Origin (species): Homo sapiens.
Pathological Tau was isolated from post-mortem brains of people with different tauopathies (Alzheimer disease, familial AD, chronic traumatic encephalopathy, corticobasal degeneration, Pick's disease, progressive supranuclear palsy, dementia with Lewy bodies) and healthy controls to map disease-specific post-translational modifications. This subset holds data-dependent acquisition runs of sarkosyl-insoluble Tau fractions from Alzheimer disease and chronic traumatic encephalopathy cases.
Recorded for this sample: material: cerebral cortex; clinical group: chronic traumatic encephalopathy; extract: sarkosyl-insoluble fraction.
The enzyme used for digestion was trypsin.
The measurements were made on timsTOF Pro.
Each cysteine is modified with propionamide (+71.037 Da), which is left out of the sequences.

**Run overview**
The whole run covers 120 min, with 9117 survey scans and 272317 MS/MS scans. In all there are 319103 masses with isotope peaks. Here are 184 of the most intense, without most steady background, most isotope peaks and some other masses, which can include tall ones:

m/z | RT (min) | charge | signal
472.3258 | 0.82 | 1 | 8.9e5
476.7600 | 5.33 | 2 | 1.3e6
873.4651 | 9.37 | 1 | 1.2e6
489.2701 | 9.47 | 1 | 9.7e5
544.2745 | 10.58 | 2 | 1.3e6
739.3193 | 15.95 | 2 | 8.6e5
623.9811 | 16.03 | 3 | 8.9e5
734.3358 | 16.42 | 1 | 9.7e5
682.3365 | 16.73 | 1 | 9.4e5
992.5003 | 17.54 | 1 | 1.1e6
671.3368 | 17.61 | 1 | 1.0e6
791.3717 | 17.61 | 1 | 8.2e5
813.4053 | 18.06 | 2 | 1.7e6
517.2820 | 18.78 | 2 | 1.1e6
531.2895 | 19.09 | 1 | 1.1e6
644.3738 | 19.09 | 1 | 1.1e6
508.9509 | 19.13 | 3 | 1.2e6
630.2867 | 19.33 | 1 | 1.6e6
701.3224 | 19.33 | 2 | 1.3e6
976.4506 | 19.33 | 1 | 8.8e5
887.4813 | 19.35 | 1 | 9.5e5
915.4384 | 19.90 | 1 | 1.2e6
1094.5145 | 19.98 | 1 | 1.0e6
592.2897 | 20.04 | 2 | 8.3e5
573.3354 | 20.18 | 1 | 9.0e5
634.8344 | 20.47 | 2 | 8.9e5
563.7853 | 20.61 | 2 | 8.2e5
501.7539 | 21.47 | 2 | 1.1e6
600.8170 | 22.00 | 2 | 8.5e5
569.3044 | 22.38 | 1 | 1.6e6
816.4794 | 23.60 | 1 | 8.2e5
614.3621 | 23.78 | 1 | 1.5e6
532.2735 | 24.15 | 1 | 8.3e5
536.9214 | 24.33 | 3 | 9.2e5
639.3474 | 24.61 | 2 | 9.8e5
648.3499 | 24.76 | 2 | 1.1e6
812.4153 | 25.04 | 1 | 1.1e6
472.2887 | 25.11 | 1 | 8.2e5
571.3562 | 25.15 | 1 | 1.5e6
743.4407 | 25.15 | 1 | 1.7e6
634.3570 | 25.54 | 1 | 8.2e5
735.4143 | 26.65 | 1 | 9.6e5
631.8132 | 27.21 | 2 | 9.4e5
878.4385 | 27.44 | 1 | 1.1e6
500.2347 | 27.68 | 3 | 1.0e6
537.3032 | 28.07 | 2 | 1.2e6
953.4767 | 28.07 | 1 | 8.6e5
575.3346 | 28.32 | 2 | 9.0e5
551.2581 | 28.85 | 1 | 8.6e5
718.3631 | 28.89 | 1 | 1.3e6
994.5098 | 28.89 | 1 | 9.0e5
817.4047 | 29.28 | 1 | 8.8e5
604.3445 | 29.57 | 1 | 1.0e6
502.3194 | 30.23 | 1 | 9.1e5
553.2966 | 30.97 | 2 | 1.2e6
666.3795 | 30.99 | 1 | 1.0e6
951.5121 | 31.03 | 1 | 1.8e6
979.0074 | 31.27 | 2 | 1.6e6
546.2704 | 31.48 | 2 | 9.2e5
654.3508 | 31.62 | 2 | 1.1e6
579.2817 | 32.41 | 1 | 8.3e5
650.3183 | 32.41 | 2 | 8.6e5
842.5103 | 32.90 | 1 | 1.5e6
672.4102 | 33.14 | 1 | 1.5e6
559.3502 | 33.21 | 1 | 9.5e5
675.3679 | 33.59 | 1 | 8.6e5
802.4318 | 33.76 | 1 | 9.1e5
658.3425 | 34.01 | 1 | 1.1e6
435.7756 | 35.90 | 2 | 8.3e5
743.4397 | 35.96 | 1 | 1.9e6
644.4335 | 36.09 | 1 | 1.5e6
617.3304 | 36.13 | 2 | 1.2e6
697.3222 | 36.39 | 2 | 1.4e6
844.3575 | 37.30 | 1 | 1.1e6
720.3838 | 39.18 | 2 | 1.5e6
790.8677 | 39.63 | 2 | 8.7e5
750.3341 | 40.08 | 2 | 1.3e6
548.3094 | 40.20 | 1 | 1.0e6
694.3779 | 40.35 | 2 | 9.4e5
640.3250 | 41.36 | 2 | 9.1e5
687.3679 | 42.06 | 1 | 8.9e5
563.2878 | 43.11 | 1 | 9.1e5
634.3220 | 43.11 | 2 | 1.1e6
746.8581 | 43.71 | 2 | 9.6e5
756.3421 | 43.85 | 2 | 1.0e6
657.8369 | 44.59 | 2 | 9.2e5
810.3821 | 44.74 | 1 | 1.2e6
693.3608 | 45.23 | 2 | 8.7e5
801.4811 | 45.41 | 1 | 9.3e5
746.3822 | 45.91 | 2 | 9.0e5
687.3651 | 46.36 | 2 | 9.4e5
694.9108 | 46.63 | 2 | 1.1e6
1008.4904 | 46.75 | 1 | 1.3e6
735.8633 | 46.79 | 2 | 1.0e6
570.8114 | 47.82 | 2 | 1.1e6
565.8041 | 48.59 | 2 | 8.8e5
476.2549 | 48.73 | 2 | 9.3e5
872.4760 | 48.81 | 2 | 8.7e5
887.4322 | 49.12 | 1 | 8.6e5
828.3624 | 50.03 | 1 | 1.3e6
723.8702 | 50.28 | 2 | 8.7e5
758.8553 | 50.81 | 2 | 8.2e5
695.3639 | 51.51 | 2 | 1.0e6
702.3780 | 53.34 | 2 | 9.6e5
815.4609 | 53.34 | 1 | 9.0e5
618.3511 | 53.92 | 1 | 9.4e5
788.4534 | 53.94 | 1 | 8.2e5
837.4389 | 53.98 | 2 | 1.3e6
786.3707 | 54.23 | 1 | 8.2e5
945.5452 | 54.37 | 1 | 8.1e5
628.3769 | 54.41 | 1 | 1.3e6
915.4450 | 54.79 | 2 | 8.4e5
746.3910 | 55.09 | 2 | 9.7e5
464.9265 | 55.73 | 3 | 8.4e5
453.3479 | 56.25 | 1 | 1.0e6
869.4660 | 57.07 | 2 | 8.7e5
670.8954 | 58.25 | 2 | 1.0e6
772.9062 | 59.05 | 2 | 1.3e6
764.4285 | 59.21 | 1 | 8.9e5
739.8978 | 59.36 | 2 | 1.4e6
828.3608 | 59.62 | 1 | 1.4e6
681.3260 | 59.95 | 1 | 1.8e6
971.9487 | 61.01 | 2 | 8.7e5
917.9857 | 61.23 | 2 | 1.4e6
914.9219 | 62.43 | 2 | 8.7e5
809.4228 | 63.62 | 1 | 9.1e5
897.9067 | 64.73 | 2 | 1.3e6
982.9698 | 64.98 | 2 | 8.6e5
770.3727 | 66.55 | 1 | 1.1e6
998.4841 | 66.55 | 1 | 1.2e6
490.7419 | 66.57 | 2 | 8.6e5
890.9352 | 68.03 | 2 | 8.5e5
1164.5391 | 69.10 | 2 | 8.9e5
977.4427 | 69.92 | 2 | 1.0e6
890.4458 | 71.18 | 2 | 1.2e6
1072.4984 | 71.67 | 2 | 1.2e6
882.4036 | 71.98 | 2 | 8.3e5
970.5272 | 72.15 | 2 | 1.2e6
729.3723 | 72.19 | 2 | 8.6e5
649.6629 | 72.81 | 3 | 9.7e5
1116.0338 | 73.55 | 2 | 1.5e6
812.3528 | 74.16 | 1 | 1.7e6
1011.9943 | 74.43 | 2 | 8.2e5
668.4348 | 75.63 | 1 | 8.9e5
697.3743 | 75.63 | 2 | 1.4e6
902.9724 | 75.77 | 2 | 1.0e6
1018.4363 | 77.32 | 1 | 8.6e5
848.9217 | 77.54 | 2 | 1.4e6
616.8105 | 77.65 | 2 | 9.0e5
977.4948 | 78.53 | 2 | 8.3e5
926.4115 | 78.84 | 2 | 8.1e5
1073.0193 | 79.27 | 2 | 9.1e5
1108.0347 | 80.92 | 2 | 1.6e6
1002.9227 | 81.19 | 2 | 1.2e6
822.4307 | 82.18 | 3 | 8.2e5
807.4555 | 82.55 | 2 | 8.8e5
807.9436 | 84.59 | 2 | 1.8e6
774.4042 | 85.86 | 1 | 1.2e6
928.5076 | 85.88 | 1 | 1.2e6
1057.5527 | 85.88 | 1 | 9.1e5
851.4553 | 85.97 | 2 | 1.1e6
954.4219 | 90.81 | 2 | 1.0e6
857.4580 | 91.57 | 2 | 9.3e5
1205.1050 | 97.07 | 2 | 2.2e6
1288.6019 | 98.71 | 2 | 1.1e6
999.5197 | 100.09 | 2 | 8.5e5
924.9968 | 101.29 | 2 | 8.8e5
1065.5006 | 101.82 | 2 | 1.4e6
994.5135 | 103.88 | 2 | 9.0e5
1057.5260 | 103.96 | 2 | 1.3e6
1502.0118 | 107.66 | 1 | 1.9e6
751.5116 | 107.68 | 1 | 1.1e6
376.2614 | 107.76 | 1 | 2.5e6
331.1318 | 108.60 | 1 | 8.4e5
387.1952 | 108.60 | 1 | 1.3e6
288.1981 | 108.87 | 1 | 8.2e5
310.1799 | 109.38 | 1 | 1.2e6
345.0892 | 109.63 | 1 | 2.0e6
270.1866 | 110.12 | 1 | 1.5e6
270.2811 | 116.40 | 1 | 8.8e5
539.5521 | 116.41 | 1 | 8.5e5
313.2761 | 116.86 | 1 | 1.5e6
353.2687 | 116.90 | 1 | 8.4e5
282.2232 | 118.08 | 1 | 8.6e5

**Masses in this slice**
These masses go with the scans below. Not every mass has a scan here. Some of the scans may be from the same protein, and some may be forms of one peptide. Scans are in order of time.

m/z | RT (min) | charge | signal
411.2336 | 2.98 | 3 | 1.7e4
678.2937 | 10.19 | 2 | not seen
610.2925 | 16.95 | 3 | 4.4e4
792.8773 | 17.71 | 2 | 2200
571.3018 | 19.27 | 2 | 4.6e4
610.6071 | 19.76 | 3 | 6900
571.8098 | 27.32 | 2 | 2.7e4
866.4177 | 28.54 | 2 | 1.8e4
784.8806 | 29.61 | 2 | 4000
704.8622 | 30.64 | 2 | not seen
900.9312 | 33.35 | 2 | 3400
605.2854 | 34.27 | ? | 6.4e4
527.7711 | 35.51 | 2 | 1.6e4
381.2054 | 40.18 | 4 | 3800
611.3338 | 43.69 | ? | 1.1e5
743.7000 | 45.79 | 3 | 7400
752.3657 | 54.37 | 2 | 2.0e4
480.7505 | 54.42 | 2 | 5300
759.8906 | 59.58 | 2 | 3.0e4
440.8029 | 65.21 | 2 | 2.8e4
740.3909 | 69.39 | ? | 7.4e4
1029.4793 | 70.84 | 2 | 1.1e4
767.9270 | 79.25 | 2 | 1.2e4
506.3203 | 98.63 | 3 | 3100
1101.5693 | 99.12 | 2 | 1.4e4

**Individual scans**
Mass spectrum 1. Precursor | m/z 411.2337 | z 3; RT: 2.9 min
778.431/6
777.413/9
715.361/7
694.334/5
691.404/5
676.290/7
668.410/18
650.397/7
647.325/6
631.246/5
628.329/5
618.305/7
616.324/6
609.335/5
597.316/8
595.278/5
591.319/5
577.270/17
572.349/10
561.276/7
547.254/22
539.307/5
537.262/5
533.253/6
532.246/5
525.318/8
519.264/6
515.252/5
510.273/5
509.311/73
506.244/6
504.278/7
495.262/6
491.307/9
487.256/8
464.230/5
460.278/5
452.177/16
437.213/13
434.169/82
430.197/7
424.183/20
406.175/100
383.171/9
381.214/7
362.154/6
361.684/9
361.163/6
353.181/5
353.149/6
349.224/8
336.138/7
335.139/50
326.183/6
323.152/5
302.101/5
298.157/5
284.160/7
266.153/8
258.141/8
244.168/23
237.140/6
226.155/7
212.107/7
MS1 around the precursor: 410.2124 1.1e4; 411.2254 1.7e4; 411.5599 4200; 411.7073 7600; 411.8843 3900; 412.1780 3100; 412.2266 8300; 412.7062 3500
Match: QT[Dehydrated]PQASKPPAPK
Chance of being right: 20%
Other contenders: QTPQAS[Dehydrated]KPPAPK, 10%
The doubt is over which residue is modified.
Protein: Oxidation resistance protein 1 (OXR1, Q8N573), if the peptide is right
Peak labels for the first candidate:
* 509.311 = y(5)
* 244.168 = y(2)
* 577.270 = b(6)-H2O
* 437.213 = b(4)
* 226.155 = y(2)-H2O
* 212.107 = b(2)
* 778.431 = y(8)-NH3
* 595.278 = b(6)
* 353.181 = b(7)-H2O²⁺

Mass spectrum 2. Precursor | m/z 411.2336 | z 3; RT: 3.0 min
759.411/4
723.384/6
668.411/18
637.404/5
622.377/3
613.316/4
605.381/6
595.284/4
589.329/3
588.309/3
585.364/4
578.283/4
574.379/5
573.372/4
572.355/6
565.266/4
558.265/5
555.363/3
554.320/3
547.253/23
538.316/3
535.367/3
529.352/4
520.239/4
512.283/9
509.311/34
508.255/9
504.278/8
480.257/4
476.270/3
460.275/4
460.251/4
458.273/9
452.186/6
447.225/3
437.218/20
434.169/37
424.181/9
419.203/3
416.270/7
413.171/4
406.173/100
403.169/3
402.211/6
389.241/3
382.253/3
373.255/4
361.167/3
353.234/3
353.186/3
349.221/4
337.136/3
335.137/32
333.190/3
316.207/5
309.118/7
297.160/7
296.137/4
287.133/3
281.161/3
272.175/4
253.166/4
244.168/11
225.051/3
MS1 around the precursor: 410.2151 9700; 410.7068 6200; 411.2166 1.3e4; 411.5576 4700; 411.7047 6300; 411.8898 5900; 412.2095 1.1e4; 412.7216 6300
Match: unknown

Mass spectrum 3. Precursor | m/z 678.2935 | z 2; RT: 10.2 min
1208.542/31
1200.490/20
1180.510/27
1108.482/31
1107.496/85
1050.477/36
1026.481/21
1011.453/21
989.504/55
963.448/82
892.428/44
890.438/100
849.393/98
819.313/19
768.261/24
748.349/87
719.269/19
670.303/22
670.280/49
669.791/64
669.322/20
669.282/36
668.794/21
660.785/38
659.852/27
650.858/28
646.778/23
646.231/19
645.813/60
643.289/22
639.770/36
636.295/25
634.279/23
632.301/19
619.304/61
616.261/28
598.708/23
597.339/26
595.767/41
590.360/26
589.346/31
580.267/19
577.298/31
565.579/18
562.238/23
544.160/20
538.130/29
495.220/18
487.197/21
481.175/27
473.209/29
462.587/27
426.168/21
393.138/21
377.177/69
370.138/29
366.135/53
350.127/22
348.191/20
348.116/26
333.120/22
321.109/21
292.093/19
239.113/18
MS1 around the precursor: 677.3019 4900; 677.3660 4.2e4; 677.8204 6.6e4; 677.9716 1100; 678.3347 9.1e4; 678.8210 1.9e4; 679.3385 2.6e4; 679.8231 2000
Match: M[Oxidation]TGSNTEEIDSR
Chance of being right: 99%
Protein: Oxidation resistance protein 1 (OXR1, Q8N573)
Peak labels:
* 849.393 = y(7)
* 748.349 = y(6)
* 1107.496 = y(10)
* 963.448 = y(8)
* 377.177 = y(3)
* 669.791 = precursor-NH3²⁺
* 619.304 = y(5)
* 595.767 = y(11)-H2O²⁺
* 669.282 = precursor-H2O²⁺
* 1050.477 = y(9)
* 1208.542 = y(11)
* 473.209 = y(8)-H2O²⁺
* 393.138 = b(4)
* 719.269 = b(7)-H2O

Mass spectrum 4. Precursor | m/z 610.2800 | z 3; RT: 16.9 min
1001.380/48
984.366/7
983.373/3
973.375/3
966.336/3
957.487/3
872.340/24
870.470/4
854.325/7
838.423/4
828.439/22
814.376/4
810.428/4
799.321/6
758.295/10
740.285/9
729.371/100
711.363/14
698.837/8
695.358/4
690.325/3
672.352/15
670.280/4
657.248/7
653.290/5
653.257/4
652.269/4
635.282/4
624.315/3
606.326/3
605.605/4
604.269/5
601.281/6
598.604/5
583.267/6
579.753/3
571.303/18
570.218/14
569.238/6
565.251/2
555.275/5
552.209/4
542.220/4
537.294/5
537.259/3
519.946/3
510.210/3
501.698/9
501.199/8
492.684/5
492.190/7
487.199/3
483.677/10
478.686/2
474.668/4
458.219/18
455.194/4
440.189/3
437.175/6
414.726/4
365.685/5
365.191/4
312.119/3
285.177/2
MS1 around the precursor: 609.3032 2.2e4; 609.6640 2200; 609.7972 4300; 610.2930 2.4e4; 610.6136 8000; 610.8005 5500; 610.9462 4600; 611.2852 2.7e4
Match: SDTEHSTNEVGTLCHK
Chance of being right: 99%
Protein: Oxidation resistance protein 1 (OXR1, Q8N573)
Peak labels:
* 729.371 = y(6)
* 1001.380 = b(9)
* 872.340 = b(8)
* 828.439 = y(7)
* 458.219 = y(3)
* 571.303 = y(4)
* 672.352 = y(5)
* 570.218 = b(5)
* 711.363 = y(6)-H2O
* 758.295 = b(7)
* 501.698 = b(9)²⁺ iso1
* 740.285 = b(7)-H2O
* 501.199 = b(9)²⁺
* 698.837 = y(12)²⁺
* 492.190 = b(9)-H2O²⁺
* 984.366 = b(9)-NH3
* 854.325 = b(8)-H2O
* 657.248 = b(6)
* 604.269 = precursor-H2O³⁺
* 492.684 = b(9)-NH3²⁺
* 552.209 = b(5)-H2O
* 365.191 = y(6)²⁺
* 810.428 = y(7)-H2O
* 542.220 = b(10)-NH3²⁺
* 414.726 = y(7)²⁺
* 690.325 = y(12)-NH3²⁺
* 983.373 = b(9)-H2O
* 957.487 = y(8)
* 440.189 = internal-HSTN

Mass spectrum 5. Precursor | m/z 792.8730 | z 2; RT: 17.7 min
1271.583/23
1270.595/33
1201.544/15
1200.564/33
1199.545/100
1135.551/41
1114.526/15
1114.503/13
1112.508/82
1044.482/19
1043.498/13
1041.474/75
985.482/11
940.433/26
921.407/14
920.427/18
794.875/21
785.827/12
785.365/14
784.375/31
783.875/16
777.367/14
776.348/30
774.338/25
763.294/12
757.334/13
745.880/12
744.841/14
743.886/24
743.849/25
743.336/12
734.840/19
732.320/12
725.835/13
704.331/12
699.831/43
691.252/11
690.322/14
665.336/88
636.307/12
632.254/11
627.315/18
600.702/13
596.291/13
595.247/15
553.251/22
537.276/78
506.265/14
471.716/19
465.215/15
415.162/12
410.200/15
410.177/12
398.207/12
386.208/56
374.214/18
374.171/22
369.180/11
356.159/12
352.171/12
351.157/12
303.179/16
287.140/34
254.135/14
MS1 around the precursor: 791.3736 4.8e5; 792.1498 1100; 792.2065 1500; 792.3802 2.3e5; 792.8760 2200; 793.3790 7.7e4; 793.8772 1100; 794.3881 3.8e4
Match: VSQASATM[Oxidation]QQYAQR
Chance of being right: 99%
Protein: Oxidation resistance protein 1 (OXR1, Q8N573)
Peak labels:
* 1199.545 = y(10)
* 665.336 = y(5)
* 1112.508 = y(9)
* 537.276 = y(4)
* 1041.474 = y(8)
* 386.208 = b(4)
* 699.831 = y(12)²⁺
* 1135.551 = y(10)-CH4SO
* 1270.595 = y(11)
* 784.375 = precursor-NH3²⁺
* 940.433 = y(7)
* 774.338 = b(8)-H2O
* 734.840 = y(13)-NH3²⁺
* 374.214 = y(3)
* 920.427 = b(9)
* 627.315 = b(7)-H2O
* 303.179 = y(2)
* 783.875 = precursor-H2O²⁺
* 743.336 = y(13)²⁺
* 369.180 = b(4)-NH3

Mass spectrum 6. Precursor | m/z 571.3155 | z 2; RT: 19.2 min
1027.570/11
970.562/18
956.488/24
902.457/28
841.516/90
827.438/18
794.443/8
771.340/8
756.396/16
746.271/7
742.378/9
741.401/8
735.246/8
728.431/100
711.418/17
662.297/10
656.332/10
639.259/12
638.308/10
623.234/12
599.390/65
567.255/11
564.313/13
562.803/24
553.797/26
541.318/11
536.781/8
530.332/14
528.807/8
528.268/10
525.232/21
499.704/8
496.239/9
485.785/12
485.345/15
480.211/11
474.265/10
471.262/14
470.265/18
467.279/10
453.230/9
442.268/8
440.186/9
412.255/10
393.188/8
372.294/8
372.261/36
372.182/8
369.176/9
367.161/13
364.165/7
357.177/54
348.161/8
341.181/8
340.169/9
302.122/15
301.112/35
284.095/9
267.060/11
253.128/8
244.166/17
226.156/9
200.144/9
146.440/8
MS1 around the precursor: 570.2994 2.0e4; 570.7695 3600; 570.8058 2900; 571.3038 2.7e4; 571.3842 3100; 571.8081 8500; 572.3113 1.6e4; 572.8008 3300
Match: NGELENIKPK
Chance of being right: 99%
Protein: Platelet-activating factor acetylhydrolase IB subunit alpha2 (PAFAH1B2, P68402)
Peak labels:
* 728.431 = y(6)
* 841.516 = y(7)
* 599.390 = y(5)
* 357.177 = internal-LEN
* 372.261 = y(3)
* 301.112 = b(3)
* 562.803 = precursor-NH3²⁺
* 525.232 = b(5)-H2O
* 470.265 = internal-LENI
* 970.562 = y(8)
* 244.166 = y(2)
* 485.345 = y(4)
* 485.785 = y(8)²⁺
* 1027.570 = y(9)
* 412.255 = y(7)-H2O²⁺
* 226.156 = y(2)-H2O

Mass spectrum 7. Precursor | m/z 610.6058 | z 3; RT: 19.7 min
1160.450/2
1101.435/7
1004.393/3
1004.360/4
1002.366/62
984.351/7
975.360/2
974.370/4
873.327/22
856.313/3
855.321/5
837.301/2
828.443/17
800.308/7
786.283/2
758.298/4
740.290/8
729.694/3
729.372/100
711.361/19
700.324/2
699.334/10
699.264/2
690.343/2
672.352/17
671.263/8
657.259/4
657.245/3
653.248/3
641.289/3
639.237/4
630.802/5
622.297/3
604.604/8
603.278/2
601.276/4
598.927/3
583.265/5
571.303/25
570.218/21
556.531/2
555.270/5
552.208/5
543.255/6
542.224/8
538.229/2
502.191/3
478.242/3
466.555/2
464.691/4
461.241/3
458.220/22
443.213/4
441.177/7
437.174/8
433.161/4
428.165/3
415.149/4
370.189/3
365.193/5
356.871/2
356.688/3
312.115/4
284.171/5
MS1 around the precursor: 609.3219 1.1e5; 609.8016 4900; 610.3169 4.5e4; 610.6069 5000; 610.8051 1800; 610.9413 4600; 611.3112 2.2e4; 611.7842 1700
Relative to scan 4, this peptide measures about 0.98 Da heavier. Shared peaks include scan 4's b(6), b(7), y(3), y(4), y(5), y(6), y(6)²⁺ and y(7). Shifted by that mass, divided by the ion's charge: scan 4's b(8) to 873.327, b(9) to 1002.366, y(12)²⁺ to 699.334.
Match: SDTEHSTN[Deamidated]EVGTLCHK
Chance of being right: 99%
Protein: Oxidation resistance protein 1 (OXR1, Q8N573)
Peak labels:
* 729.372 = y(6)
* 1002.366 = b(9)
* 571.303 = y(4)
* 873.327 = b(8)
* 458.220 = y(3)
* 570.218 = b(5)
* 711.361 = y(6)-H2O
* 672.352 = y(5)
* 828.443 = y(7)
* 699.334 = y(12)²⁺
* 604.604 = precursor-H2O³⁺
* 542.224 = b(10)-H2O²⁺
* 740.290 = b(7)-H2O
* 441.177 = internal-HSTN[Deamidated]
* 984.351 = b(9)-H2O
* 1101.435 = b(10)
* 543.255 = y(14)³⁺
* 855.321 = b(8)-H2O
* 284.171 = y(2)
* 630.802 = y(11)²⁺
* 365.193 = y(6)²⁺
* 552.208 = b(5)-H2O
* 974.370 = a(9)
* 312.115 = internal-CH
* 639.237 = b(6)-H2O
* 758.298 = b(7)
* 415.149 = b(4)-H2O
* 433.161 = b(4)
* 657.245 = b(6)
* 428.165 = b(8)-H2O²⁺

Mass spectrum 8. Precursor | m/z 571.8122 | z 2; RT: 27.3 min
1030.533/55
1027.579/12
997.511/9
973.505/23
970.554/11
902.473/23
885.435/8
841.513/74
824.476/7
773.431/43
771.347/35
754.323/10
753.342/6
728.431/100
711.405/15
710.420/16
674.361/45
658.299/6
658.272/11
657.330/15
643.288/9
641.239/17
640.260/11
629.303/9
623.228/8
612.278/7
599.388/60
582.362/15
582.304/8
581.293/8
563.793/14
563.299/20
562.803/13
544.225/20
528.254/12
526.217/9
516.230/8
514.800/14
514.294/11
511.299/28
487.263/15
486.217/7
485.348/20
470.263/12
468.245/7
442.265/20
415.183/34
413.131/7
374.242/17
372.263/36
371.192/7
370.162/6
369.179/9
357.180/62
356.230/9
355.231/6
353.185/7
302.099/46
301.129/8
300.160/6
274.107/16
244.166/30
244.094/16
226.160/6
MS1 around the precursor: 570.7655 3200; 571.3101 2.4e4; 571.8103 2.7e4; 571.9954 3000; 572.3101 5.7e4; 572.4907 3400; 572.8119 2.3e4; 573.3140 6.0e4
Against scan 6, this peptide measures about 0.99 Da heavier. Recurring here: that scan's y(2), y(3), y(4), y(5), y(6), y(7), y(8) and y(9). Shifted by that mass: scan 6's b(3) to 302.099.
Match: N[Deamidated]GELENIKPK
Chance of being right: 99%
Protein: Platelet-activating factor acetylhydrolase IB subunit alpha2 (PAFAH1B2, P68402)
Peak labels:
* 728.431 = y(6)
* 841.513 = y(7)
* 357.180 = internal-LEN
* 599.388 = y(5)
* 302.099 = b(3)
* 372.263 = y(3)
* 771.347 = b(7)
* 415.183 = b(4)
* 244.166 = y(2)
* 563.299 = precursor-NH3²⁺
* 485.348 = y(4)
* 544.225 = b(5)
* 641.239 = b(6)-NH3
* 244.094 = internal-EN
* 710.420 = y(6)-H2O
* 274.107 = a(3)
* 582.362 = y(5)-NH3
* 711.405 = y(6)-NH3
* 514.800 = y(9)²⁺ iso1
* 562.803 = precursor-H2O²⁺
* 470.263 = internal-LENI
* 1027.579 = y(9)
* 658.272 = b(6)
* 640.260 = b(6)-H2O
* 514.294 = y(9)²⁺
* 970.554 = y(8)
* 754.323 = b(7)-NH3
* 526.217 = b(5)-H2O
* 356.230 = internal-NIK
* 516.230 = a(5)
* 486.217 = internal-ELEN
* 753.342 = b(7)-H2O
* 355.231 = y(3)-NH3

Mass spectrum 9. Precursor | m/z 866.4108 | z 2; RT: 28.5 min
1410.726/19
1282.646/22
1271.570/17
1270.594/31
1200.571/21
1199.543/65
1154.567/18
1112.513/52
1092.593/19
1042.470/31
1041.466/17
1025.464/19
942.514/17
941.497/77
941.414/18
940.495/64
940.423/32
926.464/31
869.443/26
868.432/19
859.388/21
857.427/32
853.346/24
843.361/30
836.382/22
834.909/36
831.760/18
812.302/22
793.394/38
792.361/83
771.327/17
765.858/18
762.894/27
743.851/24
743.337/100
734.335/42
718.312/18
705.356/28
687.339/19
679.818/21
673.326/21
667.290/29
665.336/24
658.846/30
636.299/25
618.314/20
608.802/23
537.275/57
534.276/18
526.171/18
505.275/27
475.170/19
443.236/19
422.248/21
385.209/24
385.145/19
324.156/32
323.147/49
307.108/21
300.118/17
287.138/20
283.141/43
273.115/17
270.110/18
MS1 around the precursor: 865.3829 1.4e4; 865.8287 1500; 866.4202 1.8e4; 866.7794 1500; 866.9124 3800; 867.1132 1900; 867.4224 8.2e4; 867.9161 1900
Relative to scan 5, the neutral mass is about 147.08 Da heavier. Shared peaks include that scan's y(4), y(5), y(7), y(8), y(9), y(10), y(11) and y(13)²⁺.
Match: FVSQASATM[Oxidation]QQYAQR
Chance of being right: 99%
Protein: Oxidation resistance protein 1 (OXR1, Q8N573)
Peak labels:
* 743.337 = y(13)²⁺
* 1199.543 = y(10)
* 537.275 = y(4)
* 1112.513 = y(9)
* 734.335 = y(13)-H2O²⁺
* 793.394 = y(6)
* 940.423 = y(7)
* 1270.594 = y(11)
* 665.336 = y(5)
* 673.326 = b(7)-H2O
* 1041.466 = y(8)

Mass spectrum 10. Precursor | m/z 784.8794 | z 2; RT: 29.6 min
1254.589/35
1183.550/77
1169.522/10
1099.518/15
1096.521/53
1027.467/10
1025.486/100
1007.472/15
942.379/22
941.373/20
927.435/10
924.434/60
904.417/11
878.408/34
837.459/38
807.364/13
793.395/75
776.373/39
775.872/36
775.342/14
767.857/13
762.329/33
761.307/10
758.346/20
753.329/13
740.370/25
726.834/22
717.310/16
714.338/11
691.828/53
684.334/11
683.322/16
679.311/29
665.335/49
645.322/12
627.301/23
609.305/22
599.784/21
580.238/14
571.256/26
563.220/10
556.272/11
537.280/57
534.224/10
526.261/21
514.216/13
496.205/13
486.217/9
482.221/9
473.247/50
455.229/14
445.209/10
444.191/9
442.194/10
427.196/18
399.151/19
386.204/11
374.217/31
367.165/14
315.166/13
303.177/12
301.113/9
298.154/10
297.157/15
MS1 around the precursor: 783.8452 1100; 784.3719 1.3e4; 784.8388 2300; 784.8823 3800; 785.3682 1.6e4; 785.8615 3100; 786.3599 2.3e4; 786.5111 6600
Compared with scan 5, the neutral mass is about 15.99 Da lighter. Shared peaks include that scan's b(4), y(2), y(3), y(4) and y(5). Shifted by that mass: that scan's y(7) to 924.434, y(8) to 1025.486, y(9) to 1096.521, y(10) to 1183.550, y(11) to 1254.589.
Match: VSQASATMQQYAQR
Chance of being right: 99%
Protein: Oxidation resistance protein 1 (OXR1, Q8N573)
Peak labels:
* 1025.486 = y(8)
* 1183.550 = y(10)
* 793.395 = y(6)
* 924.434 = y(7)
* 537.280 = y(4)
* 1096.521 = y(9)
* 691.828 = y(12)²⁺
* 665.335 = y(5)
* 776.373 = precursor-H2O²⁺ iso1
* 775.872 = precursor-H2O²⁺
* 1254.589 = y(11)
* 374.217 = y(3)
* 627.301 = b(7)-H2O
* 726.834 = y(13)-NH3²⁺
* 526.261 = b(6)-H2O
* 758.346 = b(8)-H2O
* 683.322 = y(12)-NH3²⁺
* 297.157 = b(3)-H2O
* 1007.472 = y(8)-H2O
* 455.229 = b(5)-H2O
* 315.166 = b(3)
* 303.177 = y(2)
* 645.322 = b(7)
* 386.204 = b(4)
* 904.417 = b(9)

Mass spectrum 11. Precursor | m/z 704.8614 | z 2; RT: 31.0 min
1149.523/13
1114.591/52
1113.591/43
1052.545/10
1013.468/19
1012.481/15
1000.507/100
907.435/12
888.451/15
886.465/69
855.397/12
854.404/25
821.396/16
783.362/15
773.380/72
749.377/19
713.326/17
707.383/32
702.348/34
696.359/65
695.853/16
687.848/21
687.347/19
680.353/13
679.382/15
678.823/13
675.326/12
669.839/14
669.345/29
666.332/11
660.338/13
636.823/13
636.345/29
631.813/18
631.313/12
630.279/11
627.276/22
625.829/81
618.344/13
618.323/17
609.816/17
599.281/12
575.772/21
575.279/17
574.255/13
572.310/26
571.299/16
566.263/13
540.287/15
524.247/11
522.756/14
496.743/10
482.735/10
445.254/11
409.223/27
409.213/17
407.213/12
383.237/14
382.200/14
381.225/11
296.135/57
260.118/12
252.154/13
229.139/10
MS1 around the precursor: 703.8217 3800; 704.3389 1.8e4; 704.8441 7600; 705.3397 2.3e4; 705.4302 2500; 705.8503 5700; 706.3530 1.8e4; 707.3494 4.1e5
Match: ASHLNLAMCHLK
Chance of being right: 99%
Protein: Peptidyl-prolyl cis-trans isomerase FKBP4 (FKBP4, Q02790)
Peak labels:
* 1000.507 = y(8)
* 625.829 = y(10)²⁺
* 773.380 = y(6)
* 886.465 = y(7)
* 696.359 = precursor-NH3²⁺
* 296.135 = b(3)
* 1114.591 = y(9) iso1
* 1113.591 = y(9)
* 702.348 = y(5)
* 707.383 = b(7)
* 669.345 = y(11)²⁺
* 636.345 = b(6)
* 409.223 = b(4)
* 631.813 = b(11)²⁺
* 575.279 = b(10)²⁺
* 571.299 = y(4)
* 821.396 = b(8)-NH3
* 695.853 = precursor-H2O²⁺
* 1012.481 = b(9)
* 660.338 = y(11)-H2O²⁺
* 566.263 = b(10)-H2O²⁺
* 618.344 = b(6)-H2O
* 1149.523 = b(10)
* 381.225 = a(4)

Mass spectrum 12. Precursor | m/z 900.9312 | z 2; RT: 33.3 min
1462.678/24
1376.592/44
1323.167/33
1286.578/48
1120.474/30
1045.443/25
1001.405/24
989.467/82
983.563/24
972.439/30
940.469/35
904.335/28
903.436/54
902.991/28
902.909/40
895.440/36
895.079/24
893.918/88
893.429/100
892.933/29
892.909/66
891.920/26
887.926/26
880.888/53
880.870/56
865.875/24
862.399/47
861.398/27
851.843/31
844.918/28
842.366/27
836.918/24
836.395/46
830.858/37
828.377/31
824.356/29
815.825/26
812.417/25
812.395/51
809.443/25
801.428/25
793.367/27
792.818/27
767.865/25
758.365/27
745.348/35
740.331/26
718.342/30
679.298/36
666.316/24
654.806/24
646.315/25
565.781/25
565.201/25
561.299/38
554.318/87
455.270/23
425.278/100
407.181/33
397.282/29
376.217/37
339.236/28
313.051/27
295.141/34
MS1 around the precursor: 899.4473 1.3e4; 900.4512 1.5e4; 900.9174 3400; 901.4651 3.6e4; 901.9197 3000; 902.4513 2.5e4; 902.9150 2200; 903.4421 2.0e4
Match: TPIIEEEQN[Deamidated]NAANTQK
Chance of being right: 30%
Other contenders: TPIIEEEQNN[Deamidated]AANTQK, 25%; TPIIEEEQNNAAN[Deamidated]TQK, 5%
The doubt is over which residue is modified.
Protein: Oxidation resistance protein 1 (OXR1, Q8N573), if the peptide is right
Peak labels for the first candidate:
* 425.278 = b(4)
* 554.318 = b(5)
* 989.467 = y(9)
* 812.395 = b(7)
* 1376.592 = y(12)
* 561.299 = y(5)
* 376.217 = y(3)
* 940.469 = b(8)
* 745.348 = y(13)²⁺
* 972.439 = y(9)-NH3
* 397.282 = a(4)
* 793.367 = y(14)-NH3²⁺
* 861.398 = y(8)
* 891.920 = precursor-H2O²⁺

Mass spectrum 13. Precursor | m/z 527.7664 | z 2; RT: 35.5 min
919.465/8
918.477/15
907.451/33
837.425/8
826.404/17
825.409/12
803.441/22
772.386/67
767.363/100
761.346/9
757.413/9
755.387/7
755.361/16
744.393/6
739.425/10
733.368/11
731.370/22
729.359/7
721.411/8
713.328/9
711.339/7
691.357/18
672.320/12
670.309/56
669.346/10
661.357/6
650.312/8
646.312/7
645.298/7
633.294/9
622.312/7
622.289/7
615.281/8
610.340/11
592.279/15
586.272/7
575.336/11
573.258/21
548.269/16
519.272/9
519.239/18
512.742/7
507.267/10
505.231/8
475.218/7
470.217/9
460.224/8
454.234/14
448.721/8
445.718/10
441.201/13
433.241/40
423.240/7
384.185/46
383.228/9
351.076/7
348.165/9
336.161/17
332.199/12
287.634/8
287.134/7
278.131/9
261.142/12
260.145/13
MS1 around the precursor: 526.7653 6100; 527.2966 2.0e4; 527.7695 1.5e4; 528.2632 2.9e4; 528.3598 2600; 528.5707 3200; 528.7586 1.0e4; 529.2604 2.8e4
Match: FYT[Dehydrated]IDTGQK
Chance of being right: 90%
Protein: Oxidation resistance protein 1 (OXR1, Q8N573)
Peak labels:
* 433.241 = y(4)
* 907.451 = y(8)
* 548.269 = y(5)
* 454.234 = y(8)²⁺
* 332.199 = y(3)
* 445.718 = y(8)-NH3²⁺
* 507.267 = b(4)
* 622.289 = b(5)
* 661.357 = y(6)
* 744.393 = y(7)

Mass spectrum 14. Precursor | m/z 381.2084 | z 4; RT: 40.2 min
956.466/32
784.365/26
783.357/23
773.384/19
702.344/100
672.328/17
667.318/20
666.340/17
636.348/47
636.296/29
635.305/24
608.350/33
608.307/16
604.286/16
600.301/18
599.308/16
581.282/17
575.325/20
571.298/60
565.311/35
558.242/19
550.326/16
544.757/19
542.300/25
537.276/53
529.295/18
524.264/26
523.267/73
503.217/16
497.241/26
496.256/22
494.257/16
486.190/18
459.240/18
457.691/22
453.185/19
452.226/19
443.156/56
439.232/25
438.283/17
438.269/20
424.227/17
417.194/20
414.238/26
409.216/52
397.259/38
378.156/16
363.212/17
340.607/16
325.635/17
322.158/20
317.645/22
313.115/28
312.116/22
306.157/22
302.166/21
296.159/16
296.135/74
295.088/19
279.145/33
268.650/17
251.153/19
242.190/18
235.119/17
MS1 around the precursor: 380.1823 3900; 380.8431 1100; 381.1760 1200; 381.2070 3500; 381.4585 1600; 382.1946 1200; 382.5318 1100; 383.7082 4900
Against scan 11, the neutral mass is about 113.10 Da heavier. Shared peaks include scan 11's y(4), y(5) and y(6).
Match: LASHLNLAMCHLK
Chance of being right: 99%
Protein: Peptidyl-prolyl cis-trans isomerase FKBP4 (FKBP4, Q02790)
Peak labels:
* 702.344 = y(5)
* 296.135 = internal-ASH
* 571.298 = y(4)
* 443.156 = internal-MCH
* 409.216 = b(4)
* 636.348 = b(6)
* 397.259 = y(3)
* 608.350 = a(6)
* 452.226 = internal-SHLN
* 773.384 = y(6)
* 459.240 = b(12)³⁺
* 296.159 = y(7)³⁺

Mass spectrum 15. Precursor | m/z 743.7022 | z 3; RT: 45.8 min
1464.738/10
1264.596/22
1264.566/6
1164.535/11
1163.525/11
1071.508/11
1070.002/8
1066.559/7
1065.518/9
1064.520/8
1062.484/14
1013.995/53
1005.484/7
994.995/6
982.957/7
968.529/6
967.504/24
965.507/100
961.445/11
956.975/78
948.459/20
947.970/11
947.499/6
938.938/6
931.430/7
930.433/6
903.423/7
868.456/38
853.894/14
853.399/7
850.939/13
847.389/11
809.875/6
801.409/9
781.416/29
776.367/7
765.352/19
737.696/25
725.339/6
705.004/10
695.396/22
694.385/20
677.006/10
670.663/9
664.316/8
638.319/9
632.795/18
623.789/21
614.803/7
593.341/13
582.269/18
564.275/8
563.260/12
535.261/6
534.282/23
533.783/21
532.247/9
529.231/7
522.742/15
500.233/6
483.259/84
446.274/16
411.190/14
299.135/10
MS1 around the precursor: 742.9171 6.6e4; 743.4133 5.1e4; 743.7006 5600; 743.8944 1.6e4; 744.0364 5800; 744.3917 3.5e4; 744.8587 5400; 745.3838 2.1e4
Match: TTNPDVHPTEATPSSTFTGIR
Chance of being right: 99%
Protein: Oxidation resistance protein 1 (OXR1, Q8N573)
Peak labels:
* 965.507 = y(9)
* 483.259 = y(9)²⁺
* 956.975 = y(18)²⁺
* 1013.995 = y(19)²⁺
* 868.456 = y(8)
* 781.416 = y(7)
* 737.696 = precursor-H2O³⁺
* 534.282 = y(10)²⁺ iso1
* 533.783 = y(10)²⁺
* 623.789 = b(12)-H2O²⁺
* 948.459 = y(18)-NH3²⁺
* 694.385 = y(6)
* 765.352 = b(7)
* 632.795 = b(12)²⁺
* 582.269 = b(11)²⁺
* 446.274 = y(4)
* 850.939 = y(16)²⁺
* 593.341 = y(5)
* 1164.535 = b(11) iso1
* 947.970 = y(18)-H2O²⁺
* 1163.525 = b(11)
* 1464.738 = y(14)
* 299.135 = b(3)-H2O
* 801.409 = y(15)²⁺
* 638.319 = y(18)³⁺
* 1064.520 = y(20)²⁺
* 1005.484 = y(19)-NH3²⁺
* 529.231 = b(5)
* 1066.559 = y(10)
* 809.875 = b(16)-H2O²⁺
* 947.499 = y(9)-H2O
* 500.233 = internal-PTEAT
* 1264.566 = b(12)

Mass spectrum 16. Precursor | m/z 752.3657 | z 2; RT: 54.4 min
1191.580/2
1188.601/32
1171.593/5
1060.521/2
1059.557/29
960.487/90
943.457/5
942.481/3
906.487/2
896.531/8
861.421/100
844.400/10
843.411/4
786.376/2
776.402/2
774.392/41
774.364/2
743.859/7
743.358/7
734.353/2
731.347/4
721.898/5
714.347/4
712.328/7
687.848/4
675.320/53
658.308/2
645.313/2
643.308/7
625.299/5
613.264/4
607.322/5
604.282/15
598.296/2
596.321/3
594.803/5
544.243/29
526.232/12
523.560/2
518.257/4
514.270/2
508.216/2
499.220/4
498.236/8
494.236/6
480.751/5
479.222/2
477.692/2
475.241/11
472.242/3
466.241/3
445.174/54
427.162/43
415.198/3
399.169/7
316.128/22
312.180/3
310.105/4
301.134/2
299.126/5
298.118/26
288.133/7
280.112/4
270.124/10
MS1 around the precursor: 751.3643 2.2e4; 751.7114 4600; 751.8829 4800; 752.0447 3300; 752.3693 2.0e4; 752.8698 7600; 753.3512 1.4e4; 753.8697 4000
Match: EWEVVSVAEYHR
Chance of being right: 99%
Protein: Oxidation resistance protein 1 (OXR1, Q8N573)
Peak labels:
* 861.421 = y(7)
* 960.487 = y(8)
* 445.174 = b(3)
* 675.320 = y(5)
* 427.162 = b(3)-H2O
* 774.392 = y(6)
* 1188.601 = y(10)
* 544.243 = b(4)
* 1059.557 = y(9)
* 298.118 = b(2)-H2O
* 316.128 = b(2)
* 604.282 = y(4)
* 526.232 = b(4)-H2O
* 475.241 = y(3)
* 844.400 = y(7)-NH3
* 712.328 = b(6)-H2O
* 743.859 = precursor-NH3²⁺
* 743.358 = precursor-H2O²⁺
* 643.308 = b(5)
* 288.133 = a(2)
* 480.751 = y(8)²⁺
* 625.299 = b(5)-H2O
* 1171.593 = y(10)-NH3
* 943.457 = y(8)-NH3
* 594.803 = y(10)²⁺
* 843.411 = y(7)-H2O
* 687.848 = y(11)²⁺
* 472.242 = y(8)-NH3²⁺
* 942.481 = y(8)-H2O
* 415.198 = internal-WEV
* 312.180 = y(2)
* 514.270 = internal-WEVV

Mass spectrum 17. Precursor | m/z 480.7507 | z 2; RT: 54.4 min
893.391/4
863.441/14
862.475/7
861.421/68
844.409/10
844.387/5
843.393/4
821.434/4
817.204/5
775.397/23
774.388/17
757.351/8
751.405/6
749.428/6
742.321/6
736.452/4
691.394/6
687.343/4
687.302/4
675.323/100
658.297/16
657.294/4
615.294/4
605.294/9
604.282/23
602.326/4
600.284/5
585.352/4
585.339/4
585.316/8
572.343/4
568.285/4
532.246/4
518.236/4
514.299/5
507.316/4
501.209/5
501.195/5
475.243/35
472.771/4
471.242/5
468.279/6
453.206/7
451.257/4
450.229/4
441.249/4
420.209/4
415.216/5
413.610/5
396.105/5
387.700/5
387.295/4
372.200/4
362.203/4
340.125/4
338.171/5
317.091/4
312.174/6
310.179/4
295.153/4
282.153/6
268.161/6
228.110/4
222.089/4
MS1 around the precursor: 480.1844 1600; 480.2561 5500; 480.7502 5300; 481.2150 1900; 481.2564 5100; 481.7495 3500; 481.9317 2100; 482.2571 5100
Against scan 16, the neutral mass is about 543.23 Da lighter. The peaks in common include scan 16's y(2), y(3), y(4), y(5), y(6) and y(7).
Match: VSVAEYHR
Chance of being right: 99%
Protein: Oxidation resistance protein 1 (OXR1, Q8N573)
Peak labels:
* 675.323 = y(5)
* 861.421 = y(7)
* 475.243 = y(3)
* 604.282 = y(4)
* 774.388 = y(6)
* 658.297 = y(5)-NH3
* 757.351 = y(6)-NH3
* 268.161 = b(3)-H2O
* 312.174 = y(2)
* 501.209 = internal-AEYH
* 844.387 = y(7)-NH3
* 387.700 = y(6)²⁺
* 295.153 = y(2)-NH3

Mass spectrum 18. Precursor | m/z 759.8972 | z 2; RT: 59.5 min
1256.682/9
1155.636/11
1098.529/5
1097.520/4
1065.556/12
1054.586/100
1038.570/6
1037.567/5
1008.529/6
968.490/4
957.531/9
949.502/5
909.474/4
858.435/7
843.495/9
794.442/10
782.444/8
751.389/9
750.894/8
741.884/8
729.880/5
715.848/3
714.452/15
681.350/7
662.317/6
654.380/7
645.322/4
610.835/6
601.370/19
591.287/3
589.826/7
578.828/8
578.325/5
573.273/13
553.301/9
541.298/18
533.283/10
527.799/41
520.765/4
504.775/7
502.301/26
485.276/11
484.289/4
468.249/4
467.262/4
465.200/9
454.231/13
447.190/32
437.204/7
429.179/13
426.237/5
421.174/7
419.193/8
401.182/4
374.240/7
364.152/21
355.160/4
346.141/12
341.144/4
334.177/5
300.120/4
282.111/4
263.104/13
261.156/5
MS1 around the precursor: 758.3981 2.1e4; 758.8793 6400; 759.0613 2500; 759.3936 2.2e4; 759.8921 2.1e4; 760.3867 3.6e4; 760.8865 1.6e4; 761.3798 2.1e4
Match: FDTTPNELVQLNK
Chance of being right: 99%
Protein: Oxidation resistance protein 1 (OXR1, Q8N573)
Peak labels:
* 1054.586 = y(9)
* 527.799 = y(9)²⁺
* 447.190 = b(4)-H2O
* 502.301 = y(4)
* 364.152 = b(3)
* 601.370 = y(5)
* 714.452 = y(6)
* 263.104 = b(2)
* 454.231 = internal-PNEL
* 346.141 = b(3)-H2O
* 485.276 = y(4)-NH3
* 1155.636 = y(10)
* 553.301 = internal-PNELV
* 465.200 = b(4)
* 843.495 = y(7)
* 1256.682 = y(11)
* 751.389 = precursor-NH3²⁺
* 957.531 = y(8)
* 750.894 = precursor-H2O²⁺
* 374.240 = y(3)
* 437.204 = a(4)
* 1038.570 = y(9)-NH3 iso1
* 261.156 = y(2)
* 578.325 = y(10)²⁺
* 1037.567 = y(9)-NH3
* 341.144 = internal-PNE
* 484.289 = y(4)-H2O

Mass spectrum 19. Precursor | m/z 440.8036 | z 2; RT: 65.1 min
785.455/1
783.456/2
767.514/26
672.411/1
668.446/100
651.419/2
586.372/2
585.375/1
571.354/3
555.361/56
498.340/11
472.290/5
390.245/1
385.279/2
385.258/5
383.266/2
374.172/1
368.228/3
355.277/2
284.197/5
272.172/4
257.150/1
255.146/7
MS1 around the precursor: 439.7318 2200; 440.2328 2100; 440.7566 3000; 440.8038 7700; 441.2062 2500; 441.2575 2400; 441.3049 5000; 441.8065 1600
Match: IVLGLLPR
Chance of being right: 99%
Protein: Platelet-activating factor acetylhydrolase IB subunit alpha2 (PAFAH1B2, P68402)
Peak labels:
* 668.446 = y(6)
* 555.361 = y(5)
* 767.514 = y(7)
* 498.340 = y(4)
* 255.146 = y(2)-NH3
* 284.197 = internal-LGL
* 385.258 = y(3)
* 272.172 = y(2)
* 368.228 = y(3)-NH3
* 651.419 = y(6)-NH3
* 383.266 = b(4)

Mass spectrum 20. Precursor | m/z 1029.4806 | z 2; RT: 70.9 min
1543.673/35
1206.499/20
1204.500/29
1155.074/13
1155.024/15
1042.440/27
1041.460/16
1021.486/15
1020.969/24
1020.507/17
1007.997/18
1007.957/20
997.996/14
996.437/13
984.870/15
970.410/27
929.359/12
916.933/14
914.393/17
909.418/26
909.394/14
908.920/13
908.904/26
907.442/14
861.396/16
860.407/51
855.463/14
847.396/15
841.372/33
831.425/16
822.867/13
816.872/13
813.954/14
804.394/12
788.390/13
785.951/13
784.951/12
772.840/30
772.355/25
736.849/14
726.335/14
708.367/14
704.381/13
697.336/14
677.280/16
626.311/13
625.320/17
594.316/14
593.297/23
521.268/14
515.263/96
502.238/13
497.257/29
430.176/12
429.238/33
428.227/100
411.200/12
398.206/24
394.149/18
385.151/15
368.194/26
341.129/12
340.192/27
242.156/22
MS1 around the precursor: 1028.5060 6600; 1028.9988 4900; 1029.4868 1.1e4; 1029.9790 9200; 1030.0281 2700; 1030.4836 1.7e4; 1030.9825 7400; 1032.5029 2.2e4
Match: IQWSPEIYAEDTGEYTR
Chance of being right: 99%
Protein: Oxidation resistance protein 1 (OXR1, Q8N573)
Peak labels:
* 428.227 = b(3)
* 515.263 = b(4)
* 1543.673 = y(13)
* 841.372 = y(7)
* 1204.500 = y(10)
* 497.257 = b(4)-H2O
* 970.410 = y(8)
* 908.904 = y(15)²⁺
* 772.355 = y(13)²⁺
* 1020.969 = precursor-NH3²⁺
* 1041.460 = y(9)
* 726.335 = y(6)
* 411.200 = b(3)-NH3

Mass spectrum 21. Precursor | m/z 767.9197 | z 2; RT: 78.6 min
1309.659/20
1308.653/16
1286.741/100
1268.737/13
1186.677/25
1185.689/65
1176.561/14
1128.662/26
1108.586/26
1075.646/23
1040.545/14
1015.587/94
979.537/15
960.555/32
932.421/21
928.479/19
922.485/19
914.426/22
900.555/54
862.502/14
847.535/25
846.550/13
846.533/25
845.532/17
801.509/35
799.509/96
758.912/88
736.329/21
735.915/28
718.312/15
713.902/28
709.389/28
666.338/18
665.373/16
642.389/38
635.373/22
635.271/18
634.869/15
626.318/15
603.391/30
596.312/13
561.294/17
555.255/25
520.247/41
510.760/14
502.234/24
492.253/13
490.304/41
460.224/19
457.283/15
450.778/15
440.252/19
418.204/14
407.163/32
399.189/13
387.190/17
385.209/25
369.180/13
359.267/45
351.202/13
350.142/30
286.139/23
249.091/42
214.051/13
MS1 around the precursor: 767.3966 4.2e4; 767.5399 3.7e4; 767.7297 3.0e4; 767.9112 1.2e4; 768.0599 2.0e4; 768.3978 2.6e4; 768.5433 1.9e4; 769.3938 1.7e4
Match: TM[Oxidation]TGLDTPVLMVIK
Chance of being right: 99%
Protein: Oxidation resistance protein 1 (OXR1, Q8N573)
Peak labels:
* 1286.741 = y(12)
* 799.509 = y(7)
* 1015.587 = y(9)
* 758.912 = precursor-H2O²⁺
* 1185.689 = y(11)
* 900.555 = y(8)
* 359.267 = y(3)
* 249.091 = b(2)
* 520.247 = b(5)
* 490.304 = y(4)
* 407.163 = b(4)
* 350.142 = b(3)
* 603.391 = y(5)
* 735.915 = precursor-CH4SO²⁺
* 1128.662 = y(10)
* 502.234 = b(5)-H2O
* 286.139 = b(3)-CH4SO
* 635.373 = y(12)-H2O²⁺ iso1
* 914.426 = b(9)-H2O
* 736.329 = b(7)
* 932.421 = b(9)
* 635.271 = b(6)
* 387.190 = internal-TGLD
* 457.283 = internal-LMVI
* 450.778 = y(8)²⁺
* 634.869 = y(12)-H2O²⁺
* 718.312 = b(7)-H2O
* 1176.561 = b(11)
* 492.253 = a(5)
* 1268.737 = y(12)-H2O

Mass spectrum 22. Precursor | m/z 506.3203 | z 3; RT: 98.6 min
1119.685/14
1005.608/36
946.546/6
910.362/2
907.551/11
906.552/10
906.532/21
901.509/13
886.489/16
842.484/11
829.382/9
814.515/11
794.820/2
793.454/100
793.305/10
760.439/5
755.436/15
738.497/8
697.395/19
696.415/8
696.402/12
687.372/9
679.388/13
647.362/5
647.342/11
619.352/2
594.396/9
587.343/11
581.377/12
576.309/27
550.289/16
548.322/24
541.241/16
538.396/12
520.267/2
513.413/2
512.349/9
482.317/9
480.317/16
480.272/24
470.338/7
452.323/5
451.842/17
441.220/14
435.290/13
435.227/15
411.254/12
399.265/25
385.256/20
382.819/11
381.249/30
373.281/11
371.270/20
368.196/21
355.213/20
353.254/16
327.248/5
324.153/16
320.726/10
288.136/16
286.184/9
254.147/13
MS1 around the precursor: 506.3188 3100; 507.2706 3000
Match: LLTALVLPDLLHAK
Chance of being right: 99%
Protein: Diacylglycerol kinase theta (DGKQ, P52824)
Peak labels:
* 793.454 = y(7)
* 1005.608 = y(9)
* 381.249 = b(4)-H2O
* 399.265 = b(4)
* 906.532 = y(8)
* 355.213 = y(3)
* 679.388 = y(6)-NH3
* 581.377 = y(5)
* 696.402 = y(6)
* 512.349 = b(5)

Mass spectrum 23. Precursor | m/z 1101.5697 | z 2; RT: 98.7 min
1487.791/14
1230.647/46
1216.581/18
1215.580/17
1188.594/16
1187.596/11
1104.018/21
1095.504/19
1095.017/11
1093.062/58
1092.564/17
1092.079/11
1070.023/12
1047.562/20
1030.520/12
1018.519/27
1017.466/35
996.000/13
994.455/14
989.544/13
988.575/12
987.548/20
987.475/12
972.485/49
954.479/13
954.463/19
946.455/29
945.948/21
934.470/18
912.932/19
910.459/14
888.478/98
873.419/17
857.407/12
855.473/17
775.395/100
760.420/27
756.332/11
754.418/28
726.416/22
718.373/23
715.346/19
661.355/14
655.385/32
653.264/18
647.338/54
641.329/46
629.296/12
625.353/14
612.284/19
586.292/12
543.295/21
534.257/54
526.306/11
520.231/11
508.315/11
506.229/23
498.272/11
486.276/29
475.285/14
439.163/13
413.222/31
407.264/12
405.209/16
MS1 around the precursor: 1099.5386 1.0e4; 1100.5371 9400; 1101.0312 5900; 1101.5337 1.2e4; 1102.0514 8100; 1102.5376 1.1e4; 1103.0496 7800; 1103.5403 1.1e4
Match: VLVCGGDGTVGWVLGALEETR
Chance of being right: 99%
Protein: Diacylglycerol kinase theta (DGKQ, P52824)
Peak labels:
* 775.395 = y(7)
* 888.478 = y(8)
* 1093.062 = precursor-NH3²⁺
* 534.257 = y(4)
* 647.338 = y(5)
* 972.485 = b(10)
* 1230.647 = y(11)
* 946.455 = y(18)²⁺ iso1
* 486.276 = b(4)
* 718.373 = y(6)
* 945.948 = y(18)²⁺
* 543.295 = b(5)
* 987.548 = y(9)
* 715.346 = b(7)
* 1216.581 = b(12) iso1
* 1092.564 = precursor-H2O²⁺
* 873.419 = b(9)
* 1215.580 = b(12)
* 1188.594 = a(12) iso1
* 405.209 = y(3)
* 1487.791 = y(14)
* 954.479 = b(10)-H2O
* 1187.596 = a(12)

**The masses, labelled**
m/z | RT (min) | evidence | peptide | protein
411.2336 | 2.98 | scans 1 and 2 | QT[Dehydrated]PQASKPPAPK (only a guess) | OXR1, if the peptide is right
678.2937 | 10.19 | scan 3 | M[Oxidation]TGSNTEEIDSR | OXR1
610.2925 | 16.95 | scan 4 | SDTEHSTNEVGTLCHK | OXR1
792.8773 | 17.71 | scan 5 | VSQASATM[Oxidation]QQYAQR | OXR1
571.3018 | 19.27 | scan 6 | NGELENIKPK | PAFAH1B2
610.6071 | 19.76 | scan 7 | SDTEHSTN[Deamidated]EVGTLCHK | OXR1
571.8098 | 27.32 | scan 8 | N[Deamidated]GELENIKPK | PAFAH1B2
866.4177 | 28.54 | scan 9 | FVSQASATM[Oxidation]QQYAQR | OXR1
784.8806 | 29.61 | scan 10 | VSQASATMQQYAQR | OXR1
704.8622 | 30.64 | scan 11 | ASHLNLAMCHLK | FKBP4
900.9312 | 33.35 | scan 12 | TPIIEEEQN[Deamidated]NAANTQK (only a guess) | OXR1, if the peptide is right
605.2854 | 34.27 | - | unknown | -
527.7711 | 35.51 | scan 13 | FYT[Dehydrated]IDTGQK | OXR1
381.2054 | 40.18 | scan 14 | LASHLNLAMCHLK | FKBP4
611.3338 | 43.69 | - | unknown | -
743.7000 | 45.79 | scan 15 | TTNPDVHPTEATPSSTFTGIR | OXR1
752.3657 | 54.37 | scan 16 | EWEVVSVAEYHR | OXR1
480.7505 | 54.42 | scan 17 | VSVAEYHR | OXR1
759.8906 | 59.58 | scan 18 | FDTTPNELVQLNK | OXR1
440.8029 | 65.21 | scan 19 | IVLGLLPR | PAFAH1B2
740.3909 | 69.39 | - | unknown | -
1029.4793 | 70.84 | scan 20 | IQWSPEIYAEDTGEYTR | OXR1
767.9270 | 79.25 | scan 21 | TM[Oxidation]TGLDTPVLMVIK | OXR1
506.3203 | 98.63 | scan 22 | LLTALVLPDLLHAK | DGKQ
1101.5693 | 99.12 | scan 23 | VLVCGGDGTVGWVLGALEETR | DGKQ

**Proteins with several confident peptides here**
- Scans 3, 4, 5, 7, 9, 10, 13, 15, 16, 17, 18, 20 and 21: 11 peptides of Oxidation resistance protein 1 (OXR1, Q8N573). These scans cover residues 71-79, 116-128, 175-195, 304-315, 397-412, 571-585, 608-624, 651-662 and 755-768 of its 874 residues. Scans 1 and 12 may belong here too.
- Scans 6, 8 and 19: 2 peptides of Platelet-activating factor acetylhydrolase IB subunit alpha2 (PAFAH1B2, P68402). These scans cover residues 87-96 and 135-142 of its 229 residues.
- Scans 11 and 14: 2 peptides of Peptidyl-prolyl cis-trans isomerase FKBP4 (FKBP4, Q02790). These scans cover residues 319-331 of its 459 residues.
- Scans 22 and 23: 2 peptides of Diacylglycerol kinase theta (DGKQ, P52824). These scans cover residues 568-581 and 641-661 of its 942 residues.